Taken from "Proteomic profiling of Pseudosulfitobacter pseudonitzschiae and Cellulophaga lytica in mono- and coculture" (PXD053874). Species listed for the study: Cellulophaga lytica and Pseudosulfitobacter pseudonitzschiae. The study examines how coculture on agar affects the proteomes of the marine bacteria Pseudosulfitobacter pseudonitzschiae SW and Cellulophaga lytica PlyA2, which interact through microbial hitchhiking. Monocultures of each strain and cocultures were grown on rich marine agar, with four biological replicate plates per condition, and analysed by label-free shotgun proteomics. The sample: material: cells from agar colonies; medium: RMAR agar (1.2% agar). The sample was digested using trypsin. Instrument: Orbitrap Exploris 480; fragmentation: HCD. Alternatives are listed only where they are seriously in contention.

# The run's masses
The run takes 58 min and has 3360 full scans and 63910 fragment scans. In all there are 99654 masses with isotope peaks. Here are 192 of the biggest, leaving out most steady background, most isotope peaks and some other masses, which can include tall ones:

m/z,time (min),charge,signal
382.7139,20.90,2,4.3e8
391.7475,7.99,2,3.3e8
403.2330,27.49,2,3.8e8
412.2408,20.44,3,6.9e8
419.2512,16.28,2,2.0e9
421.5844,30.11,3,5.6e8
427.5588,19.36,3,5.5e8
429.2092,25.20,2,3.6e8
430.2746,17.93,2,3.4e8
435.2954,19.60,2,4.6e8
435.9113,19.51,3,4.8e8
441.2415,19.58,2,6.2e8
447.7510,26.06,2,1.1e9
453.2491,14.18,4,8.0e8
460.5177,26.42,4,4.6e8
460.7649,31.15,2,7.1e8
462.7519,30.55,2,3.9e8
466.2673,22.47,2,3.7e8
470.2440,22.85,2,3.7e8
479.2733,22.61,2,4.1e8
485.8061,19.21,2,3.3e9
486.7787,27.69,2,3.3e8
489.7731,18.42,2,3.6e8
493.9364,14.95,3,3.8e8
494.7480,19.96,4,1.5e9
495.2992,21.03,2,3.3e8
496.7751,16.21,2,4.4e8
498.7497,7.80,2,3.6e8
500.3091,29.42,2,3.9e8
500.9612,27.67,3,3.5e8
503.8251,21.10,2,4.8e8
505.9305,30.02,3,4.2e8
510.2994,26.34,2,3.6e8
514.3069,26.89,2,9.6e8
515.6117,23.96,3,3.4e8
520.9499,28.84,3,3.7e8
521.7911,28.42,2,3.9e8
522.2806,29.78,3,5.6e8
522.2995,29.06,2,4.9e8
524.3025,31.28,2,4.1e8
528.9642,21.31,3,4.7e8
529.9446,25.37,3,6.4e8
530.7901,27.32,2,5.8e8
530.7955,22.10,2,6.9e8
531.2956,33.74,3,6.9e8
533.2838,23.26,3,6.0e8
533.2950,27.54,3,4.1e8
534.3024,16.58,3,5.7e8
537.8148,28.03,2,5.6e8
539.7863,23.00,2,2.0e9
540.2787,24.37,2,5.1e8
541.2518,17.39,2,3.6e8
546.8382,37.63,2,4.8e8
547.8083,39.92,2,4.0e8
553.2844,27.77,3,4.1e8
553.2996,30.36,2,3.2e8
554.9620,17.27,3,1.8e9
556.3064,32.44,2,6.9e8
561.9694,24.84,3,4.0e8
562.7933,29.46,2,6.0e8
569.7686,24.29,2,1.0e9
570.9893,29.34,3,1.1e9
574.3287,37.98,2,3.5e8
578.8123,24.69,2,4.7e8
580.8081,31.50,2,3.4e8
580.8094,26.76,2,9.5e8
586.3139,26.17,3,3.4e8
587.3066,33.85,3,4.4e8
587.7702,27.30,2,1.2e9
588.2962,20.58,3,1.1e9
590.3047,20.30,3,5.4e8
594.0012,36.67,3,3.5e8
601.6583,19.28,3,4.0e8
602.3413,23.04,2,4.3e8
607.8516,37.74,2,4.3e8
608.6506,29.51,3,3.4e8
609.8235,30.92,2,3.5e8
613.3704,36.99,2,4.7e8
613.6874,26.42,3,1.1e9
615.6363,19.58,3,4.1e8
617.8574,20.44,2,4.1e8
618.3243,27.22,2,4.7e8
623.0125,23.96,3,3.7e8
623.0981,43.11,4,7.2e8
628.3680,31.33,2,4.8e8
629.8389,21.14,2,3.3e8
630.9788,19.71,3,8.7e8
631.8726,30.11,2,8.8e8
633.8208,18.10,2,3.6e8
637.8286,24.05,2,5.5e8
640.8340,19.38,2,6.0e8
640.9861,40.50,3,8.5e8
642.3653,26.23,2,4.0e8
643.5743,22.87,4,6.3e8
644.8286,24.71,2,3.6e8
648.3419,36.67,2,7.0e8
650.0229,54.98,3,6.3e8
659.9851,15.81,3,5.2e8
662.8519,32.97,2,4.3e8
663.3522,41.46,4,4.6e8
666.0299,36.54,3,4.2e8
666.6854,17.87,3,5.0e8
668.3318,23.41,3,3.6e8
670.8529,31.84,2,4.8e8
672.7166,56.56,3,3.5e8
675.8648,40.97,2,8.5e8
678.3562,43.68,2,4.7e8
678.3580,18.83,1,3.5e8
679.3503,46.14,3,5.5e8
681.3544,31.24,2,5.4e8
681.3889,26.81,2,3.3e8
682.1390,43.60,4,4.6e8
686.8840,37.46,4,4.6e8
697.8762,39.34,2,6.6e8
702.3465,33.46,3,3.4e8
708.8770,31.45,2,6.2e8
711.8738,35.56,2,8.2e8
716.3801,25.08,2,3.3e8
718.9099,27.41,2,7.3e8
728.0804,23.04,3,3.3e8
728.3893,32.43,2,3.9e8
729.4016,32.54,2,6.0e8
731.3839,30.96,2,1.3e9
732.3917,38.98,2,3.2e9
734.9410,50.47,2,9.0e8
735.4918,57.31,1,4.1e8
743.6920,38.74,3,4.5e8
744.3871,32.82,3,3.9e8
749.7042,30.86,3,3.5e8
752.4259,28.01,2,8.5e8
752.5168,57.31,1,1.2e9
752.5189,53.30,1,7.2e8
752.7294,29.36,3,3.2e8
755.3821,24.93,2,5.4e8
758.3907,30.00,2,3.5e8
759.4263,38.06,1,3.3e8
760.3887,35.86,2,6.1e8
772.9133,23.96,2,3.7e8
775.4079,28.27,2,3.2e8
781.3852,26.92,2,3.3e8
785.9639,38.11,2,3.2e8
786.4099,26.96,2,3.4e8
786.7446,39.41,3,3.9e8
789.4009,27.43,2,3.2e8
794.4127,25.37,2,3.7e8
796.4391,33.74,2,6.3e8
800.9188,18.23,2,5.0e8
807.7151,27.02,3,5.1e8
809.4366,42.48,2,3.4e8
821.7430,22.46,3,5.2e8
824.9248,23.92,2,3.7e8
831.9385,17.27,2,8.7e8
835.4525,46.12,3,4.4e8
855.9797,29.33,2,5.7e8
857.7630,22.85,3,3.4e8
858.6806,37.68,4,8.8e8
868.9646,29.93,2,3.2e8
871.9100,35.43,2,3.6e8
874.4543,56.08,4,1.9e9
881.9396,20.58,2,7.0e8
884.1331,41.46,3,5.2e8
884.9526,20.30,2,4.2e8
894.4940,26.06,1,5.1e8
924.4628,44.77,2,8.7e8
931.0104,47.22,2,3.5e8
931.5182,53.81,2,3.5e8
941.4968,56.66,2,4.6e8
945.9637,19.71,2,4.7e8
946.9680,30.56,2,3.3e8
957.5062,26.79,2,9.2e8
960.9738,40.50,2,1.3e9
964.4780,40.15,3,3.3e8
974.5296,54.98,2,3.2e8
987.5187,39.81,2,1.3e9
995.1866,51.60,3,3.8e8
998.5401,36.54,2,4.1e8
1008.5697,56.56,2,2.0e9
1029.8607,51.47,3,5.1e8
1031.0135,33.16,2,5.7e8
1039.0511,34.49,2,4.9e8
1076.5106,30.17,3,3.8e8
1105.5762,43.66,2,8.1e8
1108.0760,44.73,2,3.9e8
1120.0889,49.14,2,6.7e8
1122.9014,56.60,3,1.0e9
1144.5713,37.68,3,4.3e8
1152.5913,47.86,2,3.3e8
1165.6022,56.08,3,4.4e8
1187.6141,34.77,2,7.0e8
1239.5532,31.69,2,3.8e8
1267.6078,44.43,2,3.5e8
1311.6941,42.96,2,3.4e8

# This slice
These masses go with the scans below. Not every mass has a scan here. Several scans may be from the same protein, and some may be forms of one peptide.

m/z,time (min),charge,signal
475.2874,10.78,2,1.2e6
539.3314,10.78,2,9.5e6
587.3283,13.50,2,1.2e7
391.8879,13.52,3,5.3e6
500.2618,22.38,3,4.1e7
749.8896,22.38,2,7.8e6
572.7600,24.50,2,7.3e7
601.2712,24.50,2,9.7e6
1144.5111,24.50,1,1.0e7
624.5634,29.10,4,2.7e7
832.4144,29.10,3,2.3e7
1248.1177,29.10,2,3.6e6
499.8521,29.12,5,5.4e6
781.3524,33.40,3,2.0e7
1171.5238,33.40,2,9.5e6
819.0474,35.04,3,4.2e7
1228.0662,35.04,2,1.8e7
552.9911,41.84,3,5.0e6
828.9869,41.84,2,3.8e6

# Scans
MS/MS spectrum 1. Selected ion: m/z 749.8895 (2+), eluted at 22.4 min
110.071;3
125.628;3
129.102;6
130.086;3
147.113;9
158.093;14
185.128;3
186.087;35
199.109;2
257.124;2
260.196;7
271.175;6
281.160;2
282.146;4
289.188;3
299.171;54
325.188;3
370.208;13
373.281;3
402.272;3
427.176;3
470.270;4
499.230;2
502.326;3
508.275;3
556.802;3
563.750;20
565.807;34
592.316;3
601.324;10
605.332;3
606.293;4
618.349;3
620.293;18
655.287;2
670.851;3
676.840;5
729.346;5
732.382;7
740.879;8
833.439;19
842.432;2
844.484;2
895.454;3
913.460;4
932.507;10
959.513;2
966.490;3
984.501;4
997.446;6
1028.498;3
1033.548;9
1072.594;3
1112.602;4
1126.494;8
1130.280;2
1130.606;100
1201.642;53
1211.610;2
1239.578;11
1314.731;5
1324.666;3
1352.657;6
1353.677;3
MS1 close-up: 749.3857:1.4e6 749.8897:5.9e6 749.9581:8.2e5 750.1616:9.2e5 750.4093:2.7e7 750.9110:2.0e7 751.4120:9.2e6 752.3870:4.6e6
Peaks accounted for: {"563.750": "b10++", "620.293": "b11++", "1239.578": "b11+", "147.113": "y1+", "740.879": "prec-H2O++", "1126.494": "b10+", "260.196": "y2+", "1352.657": "b12+", "129.102": "y1-H2O+", "997.446": "b9+", "676.840": "b12++", "427.176": "b4+", "110.071": "Imm-H", "373.281": "y3+", "670.851": "y11++", "1072.594": "y9+", "502.326": "y4+", "1324.666": "a12+", "605.332": "y10++", "130.086": "y1-NH3+", "844.484": "y7+", "959.513": "y8+", "655.287": "b6+", "499.230": "b9++"}
Proposed sequence: ASMHIDRADELLK
Probability correct: 0.99
Protein: OmpA/MotB domain protein (Celly_3258, F0RF59)

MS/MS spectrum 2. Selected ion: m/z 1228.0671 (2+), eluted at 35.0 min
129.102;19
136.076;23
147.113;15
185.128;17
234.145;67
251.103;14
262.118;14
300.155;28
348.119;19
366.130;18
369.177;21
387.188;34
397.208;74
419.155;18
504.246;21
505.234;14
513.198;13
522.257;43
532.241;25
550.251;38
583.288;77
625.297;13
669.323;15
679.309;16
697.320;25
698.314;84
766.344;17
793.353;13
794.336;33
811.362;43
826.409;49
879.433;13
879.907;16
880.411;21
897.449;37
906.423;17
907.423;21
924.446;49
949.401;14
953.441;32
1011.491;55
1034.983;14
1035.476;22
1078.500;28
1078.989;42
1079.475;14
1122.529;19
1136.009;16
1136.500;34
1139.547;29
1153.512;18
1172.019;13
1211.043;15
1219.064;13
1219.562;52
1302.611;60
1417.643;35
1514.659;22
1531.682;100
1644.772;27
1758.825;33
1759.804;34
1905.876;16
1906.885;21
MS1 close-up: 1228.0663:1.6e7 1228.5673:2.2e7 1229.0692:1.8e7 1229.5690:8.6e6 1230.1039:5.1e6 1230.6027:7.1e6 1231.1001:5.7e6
Peaks accounted for: {"1531.682": "y12+", "698.314": "y5+", "583.288": "y4+", "397.208": "y3+", "234.145": "y2+", "1302.611": "y10+", "1011.491": "y8+", "1219.562": "prec-NH3++", "924.446": "b8+", "826.409": "y6+", "522.257": "a5+", "811.362": "b7+", "550.251": "b5+", "897.449": "y7+", "1417.643": "y11+", "387.188": "b4+", "1136.500": "b10-NH3+", "794.336": "b7-NH3+", "953.441": "y15++", "1139.547": "y9+", "300.155": "b3+", "1078.500": "y17++", "1644.772": "y13+", "532.241": "b5-H2O+", "697.320": "b6+", "136.076": "Imm-Y", "1514.659": "y12-NH3+", "369.177": "b4-H2O+", "1906.885": "y15+ isotope", "880.411": "y14++ isotope", "907.423": "b8-NH3+", "129.102": "y1-H2O+", "1122.529": "y9-NH3+", "348.119": "int DSY-H2O", "366.130": "int DSY", "1153.512": "b10+", "766.344": "y12++", "185.128": "b2+", "1136.009": "y18++", "1905.876": "y15+", "679.309": "b6-H2O+", "879.907": "y14++", "147.113": "y1+", "669.323": "a6+", "251.103": "int SY", "1034.983": "y16++", "262.118": "int FN", "1219.064": "prec-H2O++", "879.433": "y7-H2O+", "513.198": "int DSYF", "793.353": "b7-H2O+"}
Proposed sequence: LADSYFNINDYQNAKDWYSK
Probability correct: 0.99
Protein: OmpA/MotB domain protein (Celly_3258, F0RF59)

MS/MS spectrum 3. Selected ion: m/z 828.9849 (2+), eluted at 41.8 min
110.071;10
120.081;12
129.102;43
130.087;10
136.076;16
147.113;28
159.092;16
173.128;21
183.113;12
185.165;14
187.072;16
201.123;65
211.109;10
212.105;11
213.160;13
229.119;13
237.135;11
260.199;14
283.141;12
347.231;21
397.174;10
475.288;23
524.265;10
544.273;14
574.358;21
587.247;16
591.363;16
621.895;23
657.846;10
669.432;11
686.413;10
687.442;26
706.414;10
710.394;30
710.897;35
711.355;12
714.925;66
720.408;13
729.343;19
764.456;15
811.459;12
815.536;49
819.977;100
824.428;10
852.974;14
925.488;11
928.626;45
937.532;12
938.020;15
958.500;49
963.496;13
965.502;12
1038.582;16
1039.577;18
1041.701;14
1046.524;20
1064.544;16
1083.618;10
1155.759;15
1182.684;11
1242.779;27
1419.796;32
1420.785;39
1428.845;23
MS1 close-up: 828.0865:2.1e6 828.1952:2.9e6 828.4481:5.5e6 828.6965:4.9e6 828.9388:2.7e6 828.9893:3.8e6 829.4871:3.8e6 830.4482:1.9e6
Peaks accounted for: {"819.977": "prec-H2O++", "714.925": "y13++", "201.123": "a2+", "815.536": "y7+", "928.626": "y8+", "129.102": "y1-H2O+", "147.113": "y1+", "1242.779": "y11+", "687.442": "y6+", "475.288": "y4+", "621.895": "y11++", "1428.845": "y13+", "574.358": "y5+", "347.231": "y3+", "729.343": "b7+", "187.072": "int GE", "764.456": "y14++", "1155.759": "y10+", "185.165": "int LV-CO", "260.199": "y2+", "1041.701": "y9+", "229.119": "b2+", "213.160": "int LV", "669.432": "y6-H2O+", "1182.684": "b11+", "1083.618": "b10+", "397.174": "b4-H2O+", "211.109": "b2-H2O+", "824.428": "b8-H2O+", "130.087": "y1-NH3+", "706.414": "y13-NH3++", "686.413": "y12++"}
Proposed sequence: EVGESNLIKLVQSLK
Probability correct: 0.99
Protein: OmpA/MotB domain protein (Celly_3258, F0RF59)
Probably mixed in: HVAGLIEDGATLQMGIGNIPNAVLSNLGNHKR/4 at m/z 828.19, with b2+ 237.135, b6+ 591.363, b7+ 720.408, b10+ 963.496, y9+ 1038.582, b11+ 1064.544

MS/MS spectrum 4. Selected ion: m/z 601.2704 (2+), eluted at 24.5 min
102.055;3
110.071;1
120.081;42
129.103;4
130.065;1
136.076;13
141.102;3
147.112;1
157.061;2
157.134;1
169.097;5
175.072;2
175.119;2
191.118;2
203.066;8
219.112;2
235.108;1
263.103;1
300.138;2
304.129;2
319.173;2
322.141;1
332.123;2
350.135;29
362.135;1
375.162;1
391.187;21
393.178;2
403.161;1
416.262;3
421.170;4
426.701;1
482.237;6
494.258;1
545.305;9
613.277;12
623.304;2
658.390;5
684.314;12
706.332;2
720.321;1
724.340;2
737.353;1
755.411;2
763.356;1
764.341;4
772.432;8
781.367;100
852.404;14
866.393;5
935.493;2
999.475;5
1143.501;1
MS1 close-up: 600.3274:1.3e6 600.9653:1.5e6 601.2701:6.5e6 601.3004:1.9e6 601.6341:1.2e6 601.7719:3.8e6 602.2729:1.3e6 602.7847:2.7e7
Peaks accounted for: {"781.367": "y7+", "120.081": "Imm-F", "350.135": "b3+", "391.187": "y7++", "852.404": "y8+", "136.076": "Imm-Y", "613.277": "y5+", "684.314": "y6+", "203.066": "b2+", "482.237": "y4+", "999.475": "y9+", "169.097": "int AP", "764.341": "y7-NH3+", "421.170": "b4+", "141.102": "int AP-CO", "191.118": "int FA-CO", "219.112": "int FA", "175.072": "a2+", "319.173": "y3+", "393.178": "a4+", "300.138": "int PAM", "706.332": "int PAMYSR", "332.123": "b3-H2O+", "763.356": "y7-H2O+", "322.141": "a3+", "235.108": "int DF-CO", "403.161": "b4-H2O+", "263.103": "int DF"}
Proposed sequence: SDFAPAMYSRG
Probability correct: 0.99
Protein: OmpA/MotB domain protein (Celly_3258, F0RF59)

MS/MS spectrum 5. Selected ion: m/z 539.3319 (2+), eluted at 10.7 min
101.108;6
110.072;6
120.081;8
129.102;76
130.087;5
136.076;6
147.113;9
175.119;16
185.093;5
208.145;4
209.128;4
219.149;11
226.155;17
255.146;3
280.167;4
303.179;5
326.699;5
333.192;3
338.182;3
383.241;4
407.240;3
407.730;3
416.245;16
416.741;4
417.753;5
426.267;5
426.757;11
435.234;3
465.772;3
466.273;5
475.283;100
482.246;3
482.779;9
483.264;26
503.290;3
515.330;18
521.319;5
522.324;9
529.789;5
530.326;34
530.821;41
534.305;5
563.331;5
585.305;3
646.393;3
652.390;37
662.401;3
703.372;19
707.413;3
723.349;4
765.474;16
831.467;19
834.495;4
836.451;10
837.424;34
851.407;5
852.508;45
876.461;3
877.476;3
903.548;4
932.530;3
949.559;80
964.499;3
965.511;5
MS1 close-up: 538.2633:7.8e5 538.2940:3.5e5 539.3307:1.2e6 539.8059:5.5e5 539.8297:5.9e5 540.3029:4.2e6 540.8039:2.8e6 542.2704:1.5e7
Peaks accounted for: {"475.283": "y8++", "949.559": "y8+", "852.508": "y7+", "530.821": "prec-NH3++", "652.390": "y5+", "530.326": "prec-H2O++", "515.330": "y4+", "226.155": "b2+", "765.474": "y6+", "175.119": "y1+", "426.757": "y7++", "101.108": "a1+", "110.072": "Imm-H", "466.273": "y8-H2O++", "534.305": "int PSLHV", "185.093": "int PS", "326.699": "y5++", "426.267": "b4+", "303.179": "y2+", "563.331": "b5+", "417.753": "y7-H2O++", "209.128": "b2-NH3+", "834.495": "y7-H2O+", "903.548": "b8+", "208.145": "b2-H2O+", "383.241": "y6++", "932.530": "y8-NH3+", "662.401": "b6+", "435.234": "int PSLH", "338.182": "int SLH"}
Proposed sequence: KPSLHVIQR
Probability correct: 0.99
Protein: OmpA/MotB domain protein (Celly_3258, F0RF59)

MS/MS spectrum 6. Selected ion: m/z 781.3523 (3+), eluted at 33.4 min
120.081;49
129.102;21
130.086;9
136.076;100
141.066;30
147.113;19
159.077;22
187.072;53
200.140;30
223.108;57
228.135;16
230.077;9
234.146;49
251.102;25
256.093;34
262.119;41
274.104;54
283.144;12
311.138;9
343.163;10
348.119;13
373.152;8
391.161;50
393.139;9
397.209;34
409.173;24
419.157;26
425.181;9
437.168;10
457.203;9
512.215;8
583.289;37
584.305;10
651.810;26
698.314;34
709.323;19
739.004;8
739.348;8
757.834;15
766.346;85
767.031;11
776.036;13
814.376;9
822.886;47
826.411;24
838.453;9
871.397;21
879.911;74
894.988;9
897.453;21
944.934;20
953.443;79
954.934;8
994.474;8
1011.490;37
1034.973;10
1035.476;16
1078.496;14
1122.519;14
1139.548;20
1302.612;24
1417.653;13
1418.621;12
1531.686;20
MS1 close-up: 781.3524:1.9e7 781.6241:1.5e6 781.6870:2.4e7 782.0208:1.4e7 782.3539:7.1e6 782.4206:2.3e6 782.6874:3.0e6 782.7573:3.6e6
Compared with scan 2, this peptide measures about 113.08 Da lighter. Recurring here: scan 2's y10+, y11+, y12+, y12++, y14++, y15++, y16++ and y17++. Moved by the same mass: that scan's b3+ to 187.072 (b2+ here), b4+ to 274.104 (b3+ here), b5+ to 437.168 (b4+ here).
Peaks accounted for: {"136.076": "Imm-Y", "766.346": "y12++", "953.443": "y15++", "879.911": "y14++", "223.108": "int SY-CO", "274.104": "b3+", "187.072": "b2+", "120.081": "Imm-F", "234.146": "y2+", "822.886": "y13++", "262.119": "int FN", "583.289": "y4+", "1011.490": "y8+", "256.093": "b3-H2O+", "397.209": "y3+", "698.314": "y5+", "200.140": "int AK", "419.157": "b4-H2O+", "651.810": "y10++", "251.102": "int SY", "1302.612": "y10+", "409.173": "a4+", "826.411": "y6+", "159.077": "a2+", "129.102": "y1-H2O+", "871.397": "y14-NH3++", "897.453": "y7+", "944.934": "y15-NH3++", "1531.686": "y12+", "1139.548": "y9+", "147.113": "y1+", "709.323": "y11++", "228.135": "int NI", "1035.476": "y16++ isotope", "757.834": "y12-NH3++", "1078.496": "y17++", "1122.519": "y9-NH3+", "1417.653": "y11+", "283.144": "y4-H2O++", "1034.973": "y16++", "437.168": "b4+", "343.163": "int IND", "393.139": "int NDY", "814.376": "y13-NH3++", "130.086": "y1-NH3+", "425.181": "int YFN", "230.077": "int ND", "311.138": "int YF", "457.203": "int NIND", "994.474": "y8-NH3+", "512.215": "int SYFN"}
Proposed sequence: ADSYFNINDYQNAKDWYSK
Probability correct: 0.99
Protein: OmpA/MotB domain protein (Celly_3258, F0RF59)

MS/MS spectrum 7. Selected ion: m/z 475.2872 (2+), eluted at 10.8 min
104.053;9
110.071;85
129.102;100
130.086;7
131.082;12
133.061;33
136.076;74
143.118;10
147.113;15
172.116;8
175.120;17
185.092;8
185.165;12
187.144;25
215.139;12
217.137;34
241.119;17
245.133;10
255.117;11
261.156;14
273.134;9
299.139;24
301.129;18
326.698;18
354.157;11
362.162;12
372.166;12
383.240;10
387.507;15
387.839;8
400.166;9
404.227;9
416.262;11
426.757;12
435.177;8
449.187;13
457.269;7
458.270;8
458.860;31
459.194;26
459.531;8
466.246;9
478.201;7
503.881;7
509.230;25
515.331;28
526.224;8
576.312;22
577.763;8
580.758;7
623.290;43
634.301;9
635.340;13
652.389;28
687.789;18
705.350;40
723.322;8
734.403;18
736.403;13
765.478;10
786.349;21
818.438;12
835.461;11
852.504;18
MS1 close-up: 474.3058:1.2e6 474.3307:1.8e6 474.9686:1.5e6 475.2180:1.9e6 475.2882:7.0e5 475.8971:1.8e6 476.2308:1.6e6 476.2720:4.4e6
Against scan 5, this peptide measures about 128.09 Da lighter. The peaks in common include that scan's y1+, y4+, y5+, y5++, y6+, y6++, y7+ and y7++.
Peaks accounted for: {"110.071": "Imm-H", "652.389": "y5+", "515.331": "y4+", "326.698": "y5++", "852.504": "y7+", "175.120": "y1+", "426.757": "y7++", "416.262": "y3+", "765.478": "y6+", "383.240": "y6++", "185.092": "b2+"}
Proposed sequence: PSLHVIQR
Probability correct: 0.90
Protein: OmpA/MotB domain protein (Celly_3258, F0RF59)

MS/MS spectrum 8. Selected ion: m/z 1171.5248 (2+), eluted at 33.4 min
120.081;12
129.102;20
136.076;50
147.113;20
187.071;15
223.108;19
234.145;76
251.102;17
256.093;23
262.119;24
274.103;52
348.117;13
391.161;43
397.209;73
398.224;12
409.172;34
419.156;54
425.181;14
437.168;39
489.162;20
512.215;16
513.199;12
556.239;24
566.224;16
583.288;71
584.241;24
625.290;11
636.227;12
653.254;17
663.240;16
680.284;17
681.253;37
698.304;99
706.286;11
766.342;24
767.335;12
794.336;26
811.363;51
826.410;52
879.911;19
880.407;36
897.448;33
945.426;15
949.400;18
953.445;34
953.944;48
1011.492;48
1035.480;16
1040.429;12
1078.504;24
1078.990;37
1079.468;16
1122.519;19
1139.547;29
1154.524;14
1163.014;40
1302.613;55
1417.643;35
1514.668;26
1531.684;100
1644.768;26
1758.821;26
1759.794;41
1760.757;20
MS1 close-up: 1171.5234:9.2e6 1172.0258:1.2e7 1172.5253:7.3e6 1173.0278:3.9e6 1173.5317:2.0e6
Same neutral mass as scan 6, at another charge and at about the same time. Shared peaks include scan 6's y8+, y9+, y10+, y11+, y12+, y12++, y14++ and y15++.
Peaks accounted for: {"1531.684": "y12+", "234.145": "y2+", "397.209": "y3+", "583.288": "y4+", "1302.613": "y10+", "419.156": "b4-H2O+", "274.103": "b3+", "826.410": "y6+", "811.363": "b7+", "136.076": "Imm-Y", "953.944": "y15++ isotope", "1011.492": "y8+", "1163.014": "prec-NH3++", "437.168": "b4+", "681.253": "b6-NH3+", "880.407": "y14++ isotope", "1417.643": "y11+", "953.445": "y15++", "409.172": "a4+", "897.448": "y7+", "1139.547": "y9+", "1514.668": "y12-NH3+", "794.336": "b7-NH3+", "1758.821": "y14+", "1644.768": "y13+", "556.239": "a5+", "766.342": "y12++", "584.241": "b5+", "262.119": "int FN", "256.093": "b3-H2O+", "147.113": "y1+", "129.102": "y1-H2O+", "1122.519": "y9-NH3+", "223.108": "int SY-CO", "879.911": "y14++", "251.102": "int SY", "566.224": "b5-H2O+", "512.215": "int SYFN", "187.071": "b2+", "425.181": "int YFN", "513.199": "int DSYF", "1040.429": "b9+", "120.081": "Imm-F"}
Proposed sequence: ADSYFNINDYQNAKDWYSK
Probability correct: 0.99
Protein: OmpA/MotB domain protein (Celly_3258, F0RF59)

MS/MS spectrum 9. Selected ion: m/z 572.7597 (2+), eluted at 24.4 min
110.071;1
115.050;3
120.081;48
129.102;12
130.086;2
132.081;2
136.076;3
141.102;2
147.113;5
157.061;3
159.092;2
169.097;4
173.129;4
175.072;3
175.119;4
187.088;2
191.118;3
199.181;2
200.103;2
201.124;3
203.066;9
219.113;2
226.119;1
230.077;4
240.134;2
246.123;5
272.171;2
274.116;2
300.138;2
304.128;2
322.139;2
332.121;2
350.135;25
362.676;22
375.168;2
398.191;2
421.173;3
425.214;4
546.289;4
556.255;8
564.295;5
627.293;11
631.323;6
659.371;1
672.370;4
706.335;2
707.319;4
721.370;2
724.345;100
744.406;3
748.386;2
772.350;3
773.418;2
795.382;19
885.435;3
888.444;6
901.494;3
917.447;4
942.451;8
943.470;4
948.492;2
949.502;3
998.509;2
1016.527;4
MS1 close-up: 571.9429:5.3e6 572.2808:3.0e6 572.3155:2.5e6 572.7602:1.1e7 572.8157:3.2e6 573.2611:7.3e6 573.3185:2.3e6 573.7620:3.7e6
Compared with scan 4, the neutral mass is about 57.02 Da lighter. The peaks in common include that scan's b2+, b3+ and b4+. Shifted by that mass, divided by the ion's charge: scan 4's y4+ to 425.214 (y3+ here), y5+ to 556.255 (y4+ here), y6+ to 627.293 (y5+ here), y7+ to 724.345 (y6+ here), y7++ to 362.676 (y6++ here).
Peaks accounted for: {"724.345": "y6+", "120.081": "Imm-F", "350.135": "b3+", "362.676": "y6++", "795.382": "y7+", "627.293": "y5+", "203.066": "b2+", "942.451": "y8+", "556.255": "y4+", "175.119": "y1+", "425.214": "y3+", "169.097": "int AP", "707.319": "y6-NH3+", "421.173": "b4+", "191.118": "int FA-CO", "175.072": "a2+", "136.076": "Imm-Y", "219.113": "int FA", "141.102": "int AP-CO", "240.134": "int APA", "706.335": "y6-H2O+", "300.138": "int PAM", "332.121": "b3-H2O+", "322.139": "a3+", "398.191": "y7++"}
Proposed sequence: SDFAPAMYSR
Probability correct: 0.99
Protein: OmpA/MotB domain protein (Celly_3258, F0RF59)

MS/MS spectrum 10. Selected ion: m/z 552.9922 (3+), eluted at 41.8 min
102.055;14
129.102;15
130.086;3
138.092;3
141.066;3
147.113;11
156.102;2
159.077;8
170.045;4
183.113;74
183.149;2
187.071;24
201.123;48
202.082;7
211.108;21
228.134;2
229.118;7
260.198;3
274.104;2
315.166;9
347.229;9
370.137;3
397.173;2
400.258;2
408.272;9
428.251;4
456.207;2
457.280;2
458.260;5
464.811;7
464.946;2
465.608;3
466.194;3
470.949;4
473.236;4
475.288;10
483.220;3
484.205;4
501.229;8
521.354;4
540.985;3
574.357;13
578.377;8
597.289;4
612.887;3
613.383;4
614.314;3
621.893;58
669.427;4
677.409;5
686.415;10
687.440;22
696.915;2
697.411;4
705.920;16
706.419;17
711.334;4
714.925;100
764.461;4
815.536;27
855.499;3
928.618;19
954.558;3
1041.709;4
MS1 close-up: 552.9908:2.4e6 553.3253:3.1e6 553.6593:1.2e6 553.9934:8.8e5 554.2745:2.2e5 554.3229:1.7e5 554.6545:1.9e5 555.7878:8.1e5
Same neutral mass as scan 3, at another charge and at about the same time. Recurring here: scan 3's y6+, y7+, y8+, y9+, y11++, y12++, y13++ and y14++.
Peaks accounted for: {"714.925": "y13++", "621.893": "y11++", "201.123": "a2+", "815.536": "y7+", "187.071": "int GE", "687.440": "y6+", "211.108": "b2-H2O+", "928.618": "y8+", "706.419": "y13-H2O++ isotope", "705.920": "y13-H2O++", "129.102": "y1-H2O+", "102.055": "a1+", "574.357": "y5+", "147.113": "y1+", "686.415": "y12++", "475.288": "y4+", "408.272": "y7++", "347.229": "y3+", "315.166": "int SNL", "159.077": "int GE-CO", "578.377": "y10++", "202.082": "int SN", "229.118": "b2+", "464.811": "y8++", "677.409": "y12-H2O++", "458.260": "y4-NH3+", "613.383": "y11-NH3++", "669.427": "y6-H2O+", "1041.709": "y9+", "711.334": "b7-H2O+", "484.205": "b5-H2O+", "764.461": "y14++", "428.251": "int SNLI", "521.354": "y9++", "612.887": "y11-H2O++", "130.086": "y1-NH3+", "260.198": "y2+", "397.173": "b4-H2O+", "457.280": "y4-H2O+", "228.134": "int NL", "274.104": "int GES"}
Proposed sequence: EVGESNLIKLVQSLK
Probability correct: 0.99
Protein: OmpA/MotB domain protein (Celly_3258, F0RF59)

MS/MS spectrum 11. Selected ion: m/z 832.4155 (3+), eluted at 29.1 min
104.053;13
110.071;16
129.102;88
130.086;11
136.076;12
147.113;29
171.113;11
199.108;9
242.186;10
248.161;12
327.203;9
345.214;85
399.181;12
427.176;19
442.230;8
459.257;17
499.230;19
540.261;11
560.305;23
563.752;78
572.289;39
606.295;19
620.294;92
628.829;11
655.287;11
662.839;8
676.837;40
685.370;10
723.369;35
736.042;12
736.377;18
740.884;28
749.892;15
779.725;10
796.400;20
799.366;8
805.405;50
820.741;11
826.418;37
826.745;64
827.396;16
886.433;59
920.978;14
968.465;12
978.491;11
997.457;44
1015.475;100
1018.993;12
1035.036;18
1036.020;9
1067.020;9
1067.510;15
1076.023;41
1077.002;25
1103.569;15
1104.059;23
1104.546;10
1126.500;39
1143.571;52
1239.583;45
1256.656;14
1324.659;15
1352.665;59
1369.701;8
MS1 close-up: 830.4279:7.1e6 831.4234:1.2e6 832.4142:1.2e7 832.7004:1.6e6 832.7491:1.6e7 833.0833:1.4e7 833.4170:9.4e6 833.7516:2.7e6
Against scan 1, this peptide measures about 996.46 Da heavier. Recurring here: scan 1's b9++, b10+, b10++, b11+, b11++, b12+, b12++ and y1+. Moved by the same mass, divided by the ion's charge: scan 1's y2+ to 1256.656 (y10+ here), y10++ to 1103.569 (y18++ here).
Peaks accounted for: {"1015.475": "y8+", "620.294": "b11++", "129.102": "y1-H2O+", "345.214": "y3+", "563.752": "b10++", "826.745": "prec-NH3+++", "886.433": "y7+", "1352.665": "b12+", "1143.571": "y9+", "805.405": "b14++", "1239.583": "b11+", "997.457": "b9+", "1076.023": "b18++", "676.837": "b12++", "572.289": "y9++", "1126.500": "b10+", "826.418": "prec-H2O+++", "723.369": "y6+", "147.113": "y1+", "740.884": "b13++", "560.305": "y5+", "796.400": "b14-H2O++", "427.176": "b4+", "499.230": "b9++", "736.377": "y18+++ isotope", "1035.036": "y17++", "459.257": "y4+", "110.071": "Imm-H", "749.892": "y12++", "1067.510": "b18-NH3++", "1103.569": "y18++", "1256.656": "y10+", "920.978": "y15++", "104.053": "Imm-M", "968.465": "b16++", "136.076": "Imm-Y", "736.042": "y18+++", "248.161": "y2+", "399.181": "a4+", "1018.993": "b17++", "978.491": "y16++", "655.287": "b6+", "130.086": "y1-NH3+", "628.829": "y10++", "171.113": "int PT-CO", "540.261": "b5+", "242.186": "int LK", "779.725": "y19+++", "685.370": "y11++", "199.108": "int PT", "327.203": "y3-H2O+", "442.230": "y4-NH3+"}
Proposed sequence: ASMHIDRADELLKEYYTNPTK
Probability correct: 0.99
Protein: OmpA/MotB domain protein (Celly_3258, F0RF59)

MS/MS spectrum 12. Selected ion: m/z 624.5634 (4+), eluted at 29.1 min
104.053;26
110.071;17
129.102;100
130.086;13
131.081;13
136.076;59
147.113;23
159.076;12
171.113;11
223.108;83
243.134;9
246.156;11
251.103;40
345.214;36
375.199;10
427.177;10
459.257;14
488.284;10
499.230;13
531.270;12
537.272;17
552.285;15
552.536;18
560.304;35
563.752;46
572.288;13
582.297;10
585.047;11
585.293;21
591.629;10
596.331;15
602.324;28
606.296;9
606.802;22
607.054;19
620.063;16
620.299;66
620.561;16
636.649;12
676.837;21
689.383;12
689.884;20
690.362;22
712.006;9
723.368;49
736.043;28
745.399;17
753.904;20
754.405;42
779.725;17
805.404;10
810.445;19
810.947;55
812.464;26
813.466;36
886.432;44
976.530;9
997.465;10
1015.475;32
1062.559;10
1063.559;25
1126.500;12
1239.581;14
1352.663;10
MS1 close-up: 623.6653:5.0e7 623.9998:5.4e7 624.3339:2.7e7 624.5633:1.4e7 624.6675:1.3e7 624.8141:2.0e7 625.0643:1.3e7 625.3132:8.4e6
The same neutral mass as scan 11, at another charge and at about the same time. Shared peaks include that scan's y4+, y5+, y6+, y7+, y8+, y9++, y18+++ and y19+++.
Peaks accounted for: {"129.102": "y1-H2O+", "620.299": "b11++", "136.076": "Imm-Y", "723.368": "y6+", "563.752": "b10++", "886.432": "y7+", "345.214": "y3+", "560.304": "y5+", "1015.475": "y8+", "736.043": "y18+++", "104.053": "Imm-M", "147.113": "y1+", "606.802": "y20++++", "690.362": "y17+++", "676.837": "b12++", "585.293": "y19++++ isotope", "607.054": "y20++++ isotope", "552.536": "y18++++ isotope", "779.725": "y19+++", "537.272": "b14+++", "110.071": "Imm-H", "620.063": "prec-H2O++++", "552.285": "y18++++", "1239.581": "b11+", "459.257": "y4+", "130.086": "y1-NH3+", "131.081": "a2+", "499.230": "b9++", "572.288": "y9++", "1126.500": "b10+", "159.076": "b2+", "585.047": "y19++++", "427.177": "b4+", "591.629": "b15+++", "805.404": "b14++", "1352.663": "b12+", "243.134": "int EL"}
Proposed sequence: ASMHIDRADELLKEYYTNPTK
Probability correct: 0.99
Protein: OmpA/MotB domain protein (Celly_3258, F0RF59)
Probably mixed in: SYIESVKSYPLNIEAR/3 at m/z 623.67, with y2+ 246.156, b2+ 251.103, y3+ 375.199, y4+ 488.284, y5+ 602.324, y7+ 812.464, y9+ 1062.559

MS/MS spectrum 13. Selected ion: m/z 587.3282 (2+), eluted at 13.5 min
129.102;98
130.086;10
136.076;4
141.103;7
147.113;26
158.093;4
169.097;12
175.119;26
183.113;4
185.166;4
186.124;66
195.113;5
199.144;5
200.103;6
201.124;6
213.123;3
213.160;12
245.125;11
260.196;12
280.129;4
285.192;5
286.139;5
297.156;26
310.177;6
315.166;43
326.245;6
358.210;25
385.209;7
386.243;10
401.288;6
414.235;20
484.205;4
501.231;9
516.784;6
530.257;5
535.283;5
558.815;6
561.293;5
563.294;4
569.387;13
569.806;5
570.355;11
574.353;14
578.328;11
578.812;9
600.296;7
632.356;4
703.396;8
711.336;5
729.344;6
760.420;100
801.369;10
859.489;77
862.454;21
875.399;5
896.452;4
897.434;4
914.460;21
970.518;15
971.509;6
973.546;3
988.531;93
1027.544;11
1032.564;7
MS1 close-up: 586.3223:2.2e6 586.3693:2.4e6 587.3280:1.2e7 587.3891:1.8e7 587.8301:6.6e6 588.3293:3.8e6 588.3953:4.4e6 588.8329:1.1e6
Peaks accounted for: {"760.420": "y7+", "129.102": "y1-H2O+", "988.531": "y9+", "859.489": "y8+", "186.124": "b2+", "315.166": "b3+", "297.156": "b3-H2O+", "147.113": "y1+", "914.460": "b9+", "414.235": "b4+", "970.518": "y9-H2O+", "574.353": "y5+", "260.196": "y2+", "169.097": "b2-NH3+", "578.328": "prec-H2O++", "1027.544": "b10+", "801.369": "b8+", "130.086": "y1-NH3+", "386.243": "a4+", "578.812": "prec-NH3++", "703.396": "y6+", "600.296": "b6+", "558.815": "y10++", "971.509": "y9-NH3+", "286.139": "int EVG", "897.434": "b9-NH3+", "896.452": "b9-H2O+"}
Proposed sequence: GKEVGESNLIK
Probability correct: 0.99
Protein: OmpA/MotB domain protein (Celly_3258, F0RF59)

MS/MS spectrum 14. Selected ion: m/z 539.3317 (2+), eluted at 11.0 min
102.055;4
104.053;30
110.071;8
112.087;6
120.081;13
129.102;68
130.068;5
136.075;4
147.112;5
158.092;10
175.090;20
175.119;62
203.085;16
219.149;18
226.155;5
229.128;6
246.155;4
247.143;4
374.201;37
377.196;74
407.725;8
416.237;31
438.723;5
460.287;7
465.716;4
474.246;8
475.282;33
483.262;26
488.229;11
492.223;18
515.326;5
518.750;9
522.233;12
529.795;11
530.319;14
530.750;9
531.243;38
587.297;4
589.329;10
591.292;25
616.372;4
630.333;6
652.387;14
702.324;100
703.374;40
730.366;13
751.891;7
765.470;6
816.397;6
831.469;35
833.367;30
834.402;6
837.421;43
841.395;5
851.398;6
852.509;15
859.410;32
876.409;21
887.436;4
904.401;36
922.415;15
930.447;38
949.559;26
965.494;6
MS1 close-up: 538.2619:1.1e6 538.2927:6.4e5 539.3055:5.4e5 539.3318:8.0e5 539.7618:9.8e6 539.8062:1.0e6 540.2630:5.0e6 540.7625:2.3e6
Same precursor as scan 5 and at about the same time. Shared peaks include scan 5's b2+, y1+, y4+, y5+, y6+, y7+, y8+ and y8++.
Peaks accounted for: {"175.119": "y1+", "475.282": "y8++", "949.559": "y8+", "852.509": "y7+", "530.319": "prec-H2O++", "652.387": "y5+", "158.092": "y1-NH3+", "110.071": "Imm-H", "112.087": "Imm-R-NH3", "765.470": "y6+", "226.155": "b2+", "515.326": "y4+"}
Proposed sequence: KPSLHVIQR
Probability correct: 0.99
Protein: OmpA/MotB domain protein (Celly_3258, F0RF59)
Probably mixed in: MAERVDMAR/2 at m/z 539.76, with b2+ 203.085, y2+ 246.155, y3+ 377.196, b4+ 488.229, y4+ 492.223, b5+ 587.297, y5+ 591.292, b6+ 702.324, b7+ 833.367, b8+ 904.401

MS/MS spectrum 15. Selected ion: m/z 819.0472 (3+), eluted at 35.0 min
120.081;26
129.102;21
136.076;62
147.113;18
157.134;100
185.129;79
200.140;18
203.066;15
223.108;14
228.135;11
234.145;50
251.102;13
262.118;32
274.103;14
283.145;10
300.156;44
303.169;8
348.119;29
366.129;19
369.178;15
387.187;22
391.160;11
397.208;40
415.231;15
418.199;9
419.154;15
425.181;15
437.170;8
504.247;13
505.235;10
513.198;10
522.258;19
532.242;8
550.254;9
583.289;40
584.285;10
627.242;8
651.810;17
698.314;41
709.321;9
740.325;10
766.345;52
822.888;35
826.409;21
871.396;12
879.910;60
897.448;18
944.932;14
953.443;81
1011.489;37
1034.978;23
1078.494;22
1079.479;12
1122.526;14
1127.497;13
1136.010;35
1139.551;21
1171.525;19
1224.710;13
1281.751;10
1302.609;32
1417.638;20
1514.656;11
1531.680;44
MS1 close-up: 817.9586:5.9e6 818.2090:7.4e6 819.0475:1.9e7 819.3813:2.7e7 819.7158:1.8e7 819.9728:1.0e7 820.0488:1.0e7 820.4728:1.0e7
The same neutral mass as scan 2, at another charge and at about the same time. Shared peaks include that scan's y11+, y12+, y12++, y14++, y15++, y16++, y17++ and y18++.
Peaks accounted for: {"157.134": "a2+", "953.443": "y15++", "185.129": "b2+", "136.076": "Imm-Y", "879.910": "y14++", "766.345": "y12++", "234.145": "y2+", "300.156": "b3+", "1531.680": "y12+", "698.314": "y5+", "397.208": "y3+", "583.289": "y4+", "1011.489": "y8+", "1136.010": "y18++", "822.888": "y13++", "262.118": "int FN", "1302.609": "y10+", "348.119": "int DSY-H2O", "120.081": "Imm-F", "1034.978": "y16++", "387.187": "b4+", "1078.494": "y17++", "826.409": "y6+", "129.102": "y1-H2O+", "1139.551": "y9+", "1417.638": "y11+", "1171.525": "y19++", "522.258": "a5+", "366.129": "int DSY", "147.113": "y1+", "200.140": "int AK", "897.448": "y7+", "651.810": "y10++", "369.178": "b4-H2O+", "203.066": "int DS", "425.181": "int YFN", "274.103": "int ADS", "1122.526": "y9-NH3+", "223.108": "int SY-CO", "944.932": "y15-NH3++", "251.102": "int SY", "1127.497": "y18-NH3++", "871.396": "y14-NH3++", "228.135": "int NI", "1514.656": "y12-NH3+", "283.145": "y4-H2O++", "513.198": "int DSYF", "550.254": "b5+", "709.321": "y11++", "532.242": "b5-H2O+", "437.170": "int ADSY"}
Proposed sequence: LADSYFNINDYQNAKDWYSK
Probability correct: 0.99
Protein: OmpA/MotB domain protein (Celly_3258, F0RF59)

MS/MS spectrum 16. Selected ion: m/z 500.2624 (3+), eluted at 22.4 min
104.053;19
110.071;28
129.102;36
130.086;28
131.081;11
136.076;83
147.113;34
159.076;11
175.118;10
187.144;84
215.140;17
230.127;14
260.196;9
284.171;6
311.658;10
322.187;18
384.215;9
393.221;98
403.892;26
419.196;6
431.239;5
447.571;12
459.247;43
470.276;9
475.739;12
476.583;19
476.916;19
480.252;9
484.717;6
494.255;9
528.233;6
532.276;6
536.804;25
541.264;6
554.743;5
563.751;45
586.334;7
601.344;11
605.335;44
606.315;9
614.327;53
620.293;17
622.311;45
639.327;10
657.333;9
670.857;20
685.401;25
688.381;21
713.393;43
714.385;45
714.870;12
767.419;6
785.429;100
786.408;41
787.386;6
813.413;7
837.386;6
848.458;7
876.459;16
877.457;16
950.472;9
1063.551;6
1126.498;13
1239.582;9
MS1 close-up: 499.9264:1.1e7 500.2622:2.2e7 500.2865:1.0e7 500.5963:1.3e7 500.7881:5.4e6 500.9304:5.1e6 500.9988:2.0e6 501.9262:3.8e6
Same neutral mass as scan 1, at another charge and at about the same time. Recurring here: scan 1's b10+, b10++, b11+, b11++, y1+, y2+, y10++ and y11++.
Peaks accounted for: {"187.144": "y3++", "563.751": "b10++", "605.335": "y10++", "129.102": "y1-H2O+", "147.113": "y1+", "130.086": "y1-NH3+", "110.071": "Imm-H", "403.892": "y10+++", "536.804": "y9++", "688.381": "y6+", "670.857": "y11++", "476.916": "y12+++ isotope", "476.583": "y12+++", "104.053": "Imm-M", "620.293": "b11++", "1126.498": "b10+", "447.571": "y11+++", "131.081": "a2+", "159.076": "b2+", "494.255": "prec-H2O+++", "260.196": "y2+", "1239.582": "b11+", "554.743": "b10-H2O++"}
Proposed sequence: ASMHIDRADELLK
Probability correct: 0.99
Protein: OmpA/MotB domain protein (Celly_3258, F0RF59)

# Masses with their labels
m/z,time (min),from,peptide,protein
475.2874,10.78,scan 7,PSLHVIQR,OmpA/MotB domain protein (F0RF59)
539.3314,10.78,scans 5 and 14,KPSLHVIQR,OmpA/MotB domain protein (F0RF59)
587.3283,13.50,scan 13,GKEVGESNLIK,OmpA/MotB domain protein (F0RF59)
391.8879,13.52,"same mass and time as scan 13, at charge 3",GKEVGESNLIK,OmpA/MotB domain protein (F0RF59)
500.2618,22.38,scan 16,ASMHIDRADELLK,OmpA/MotB domain protein (F0RF59)
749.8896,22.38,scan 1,ASMHIDRADELLK,OmpA/MotB domain protein (F0RF59)
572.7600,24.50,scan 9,SDFAPAMYSR,OmpA/MotB domain protein (F0RF59)
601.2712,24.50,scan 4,SDFAPAMYSRG,OmpA/MotB domain protein (F0RF59)
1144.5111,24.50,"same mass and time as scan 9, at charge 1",SDFAPAMYSR,OmpA/MotB domain protein (F0RF59)
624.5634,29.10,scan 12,ASMHIDRADELLKEYYTNPTK,OmpA/MotB domain protein (F0RF59)
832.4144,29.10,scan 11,ASMHIDRADELLKEYYTNPTK,OmpA/MotB domain protein (F0RF59)
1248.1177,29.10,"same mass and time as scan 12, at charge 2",ASMHIDRADELLKEYYTNPTK,OmpA/MotB domain protein (F0RF59)
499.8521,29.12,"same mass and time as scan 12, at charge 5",ASMHIDRADELLKEYYTNPTK,OmpA/MotB domain protein (F0RF59)
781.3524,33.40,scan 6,ADSYFNINDYQNAKDWYSK,OmpA/MotB domain protein (F0RF59)
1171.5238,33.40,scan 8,ADSYFNINDYQNAKDWYSK,OmpA/MotB domain protein (F0RF59)
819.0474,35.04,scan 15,LADSYFNINDYQNAKDWYSK,OmpA/MotB domain protein (F0RF59)
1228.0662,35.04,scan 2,LADSYFNINDYQNAKDWYSK,OmpA/MotB domain protein (F0RF59)
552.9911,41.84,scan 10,EVGESNLIKLVQSLK,OmpA/MotB domain protein (F0RF59)
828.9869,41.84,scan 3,EVGESNLIKLVQSLK,OmpA/MotB domain protein (F0RF59)

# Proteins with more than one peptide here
- Scans 1, 2, 3, 4, 5, 6, 7, 8, 9, 10, 11, 12, 13, 14, 15 and 16: 10 peptides of OmpA/MotB domain protein (Celly_3258, F0RF59). These scans cover residues 50-78, 84-121 and 154-164 of its 638 residues.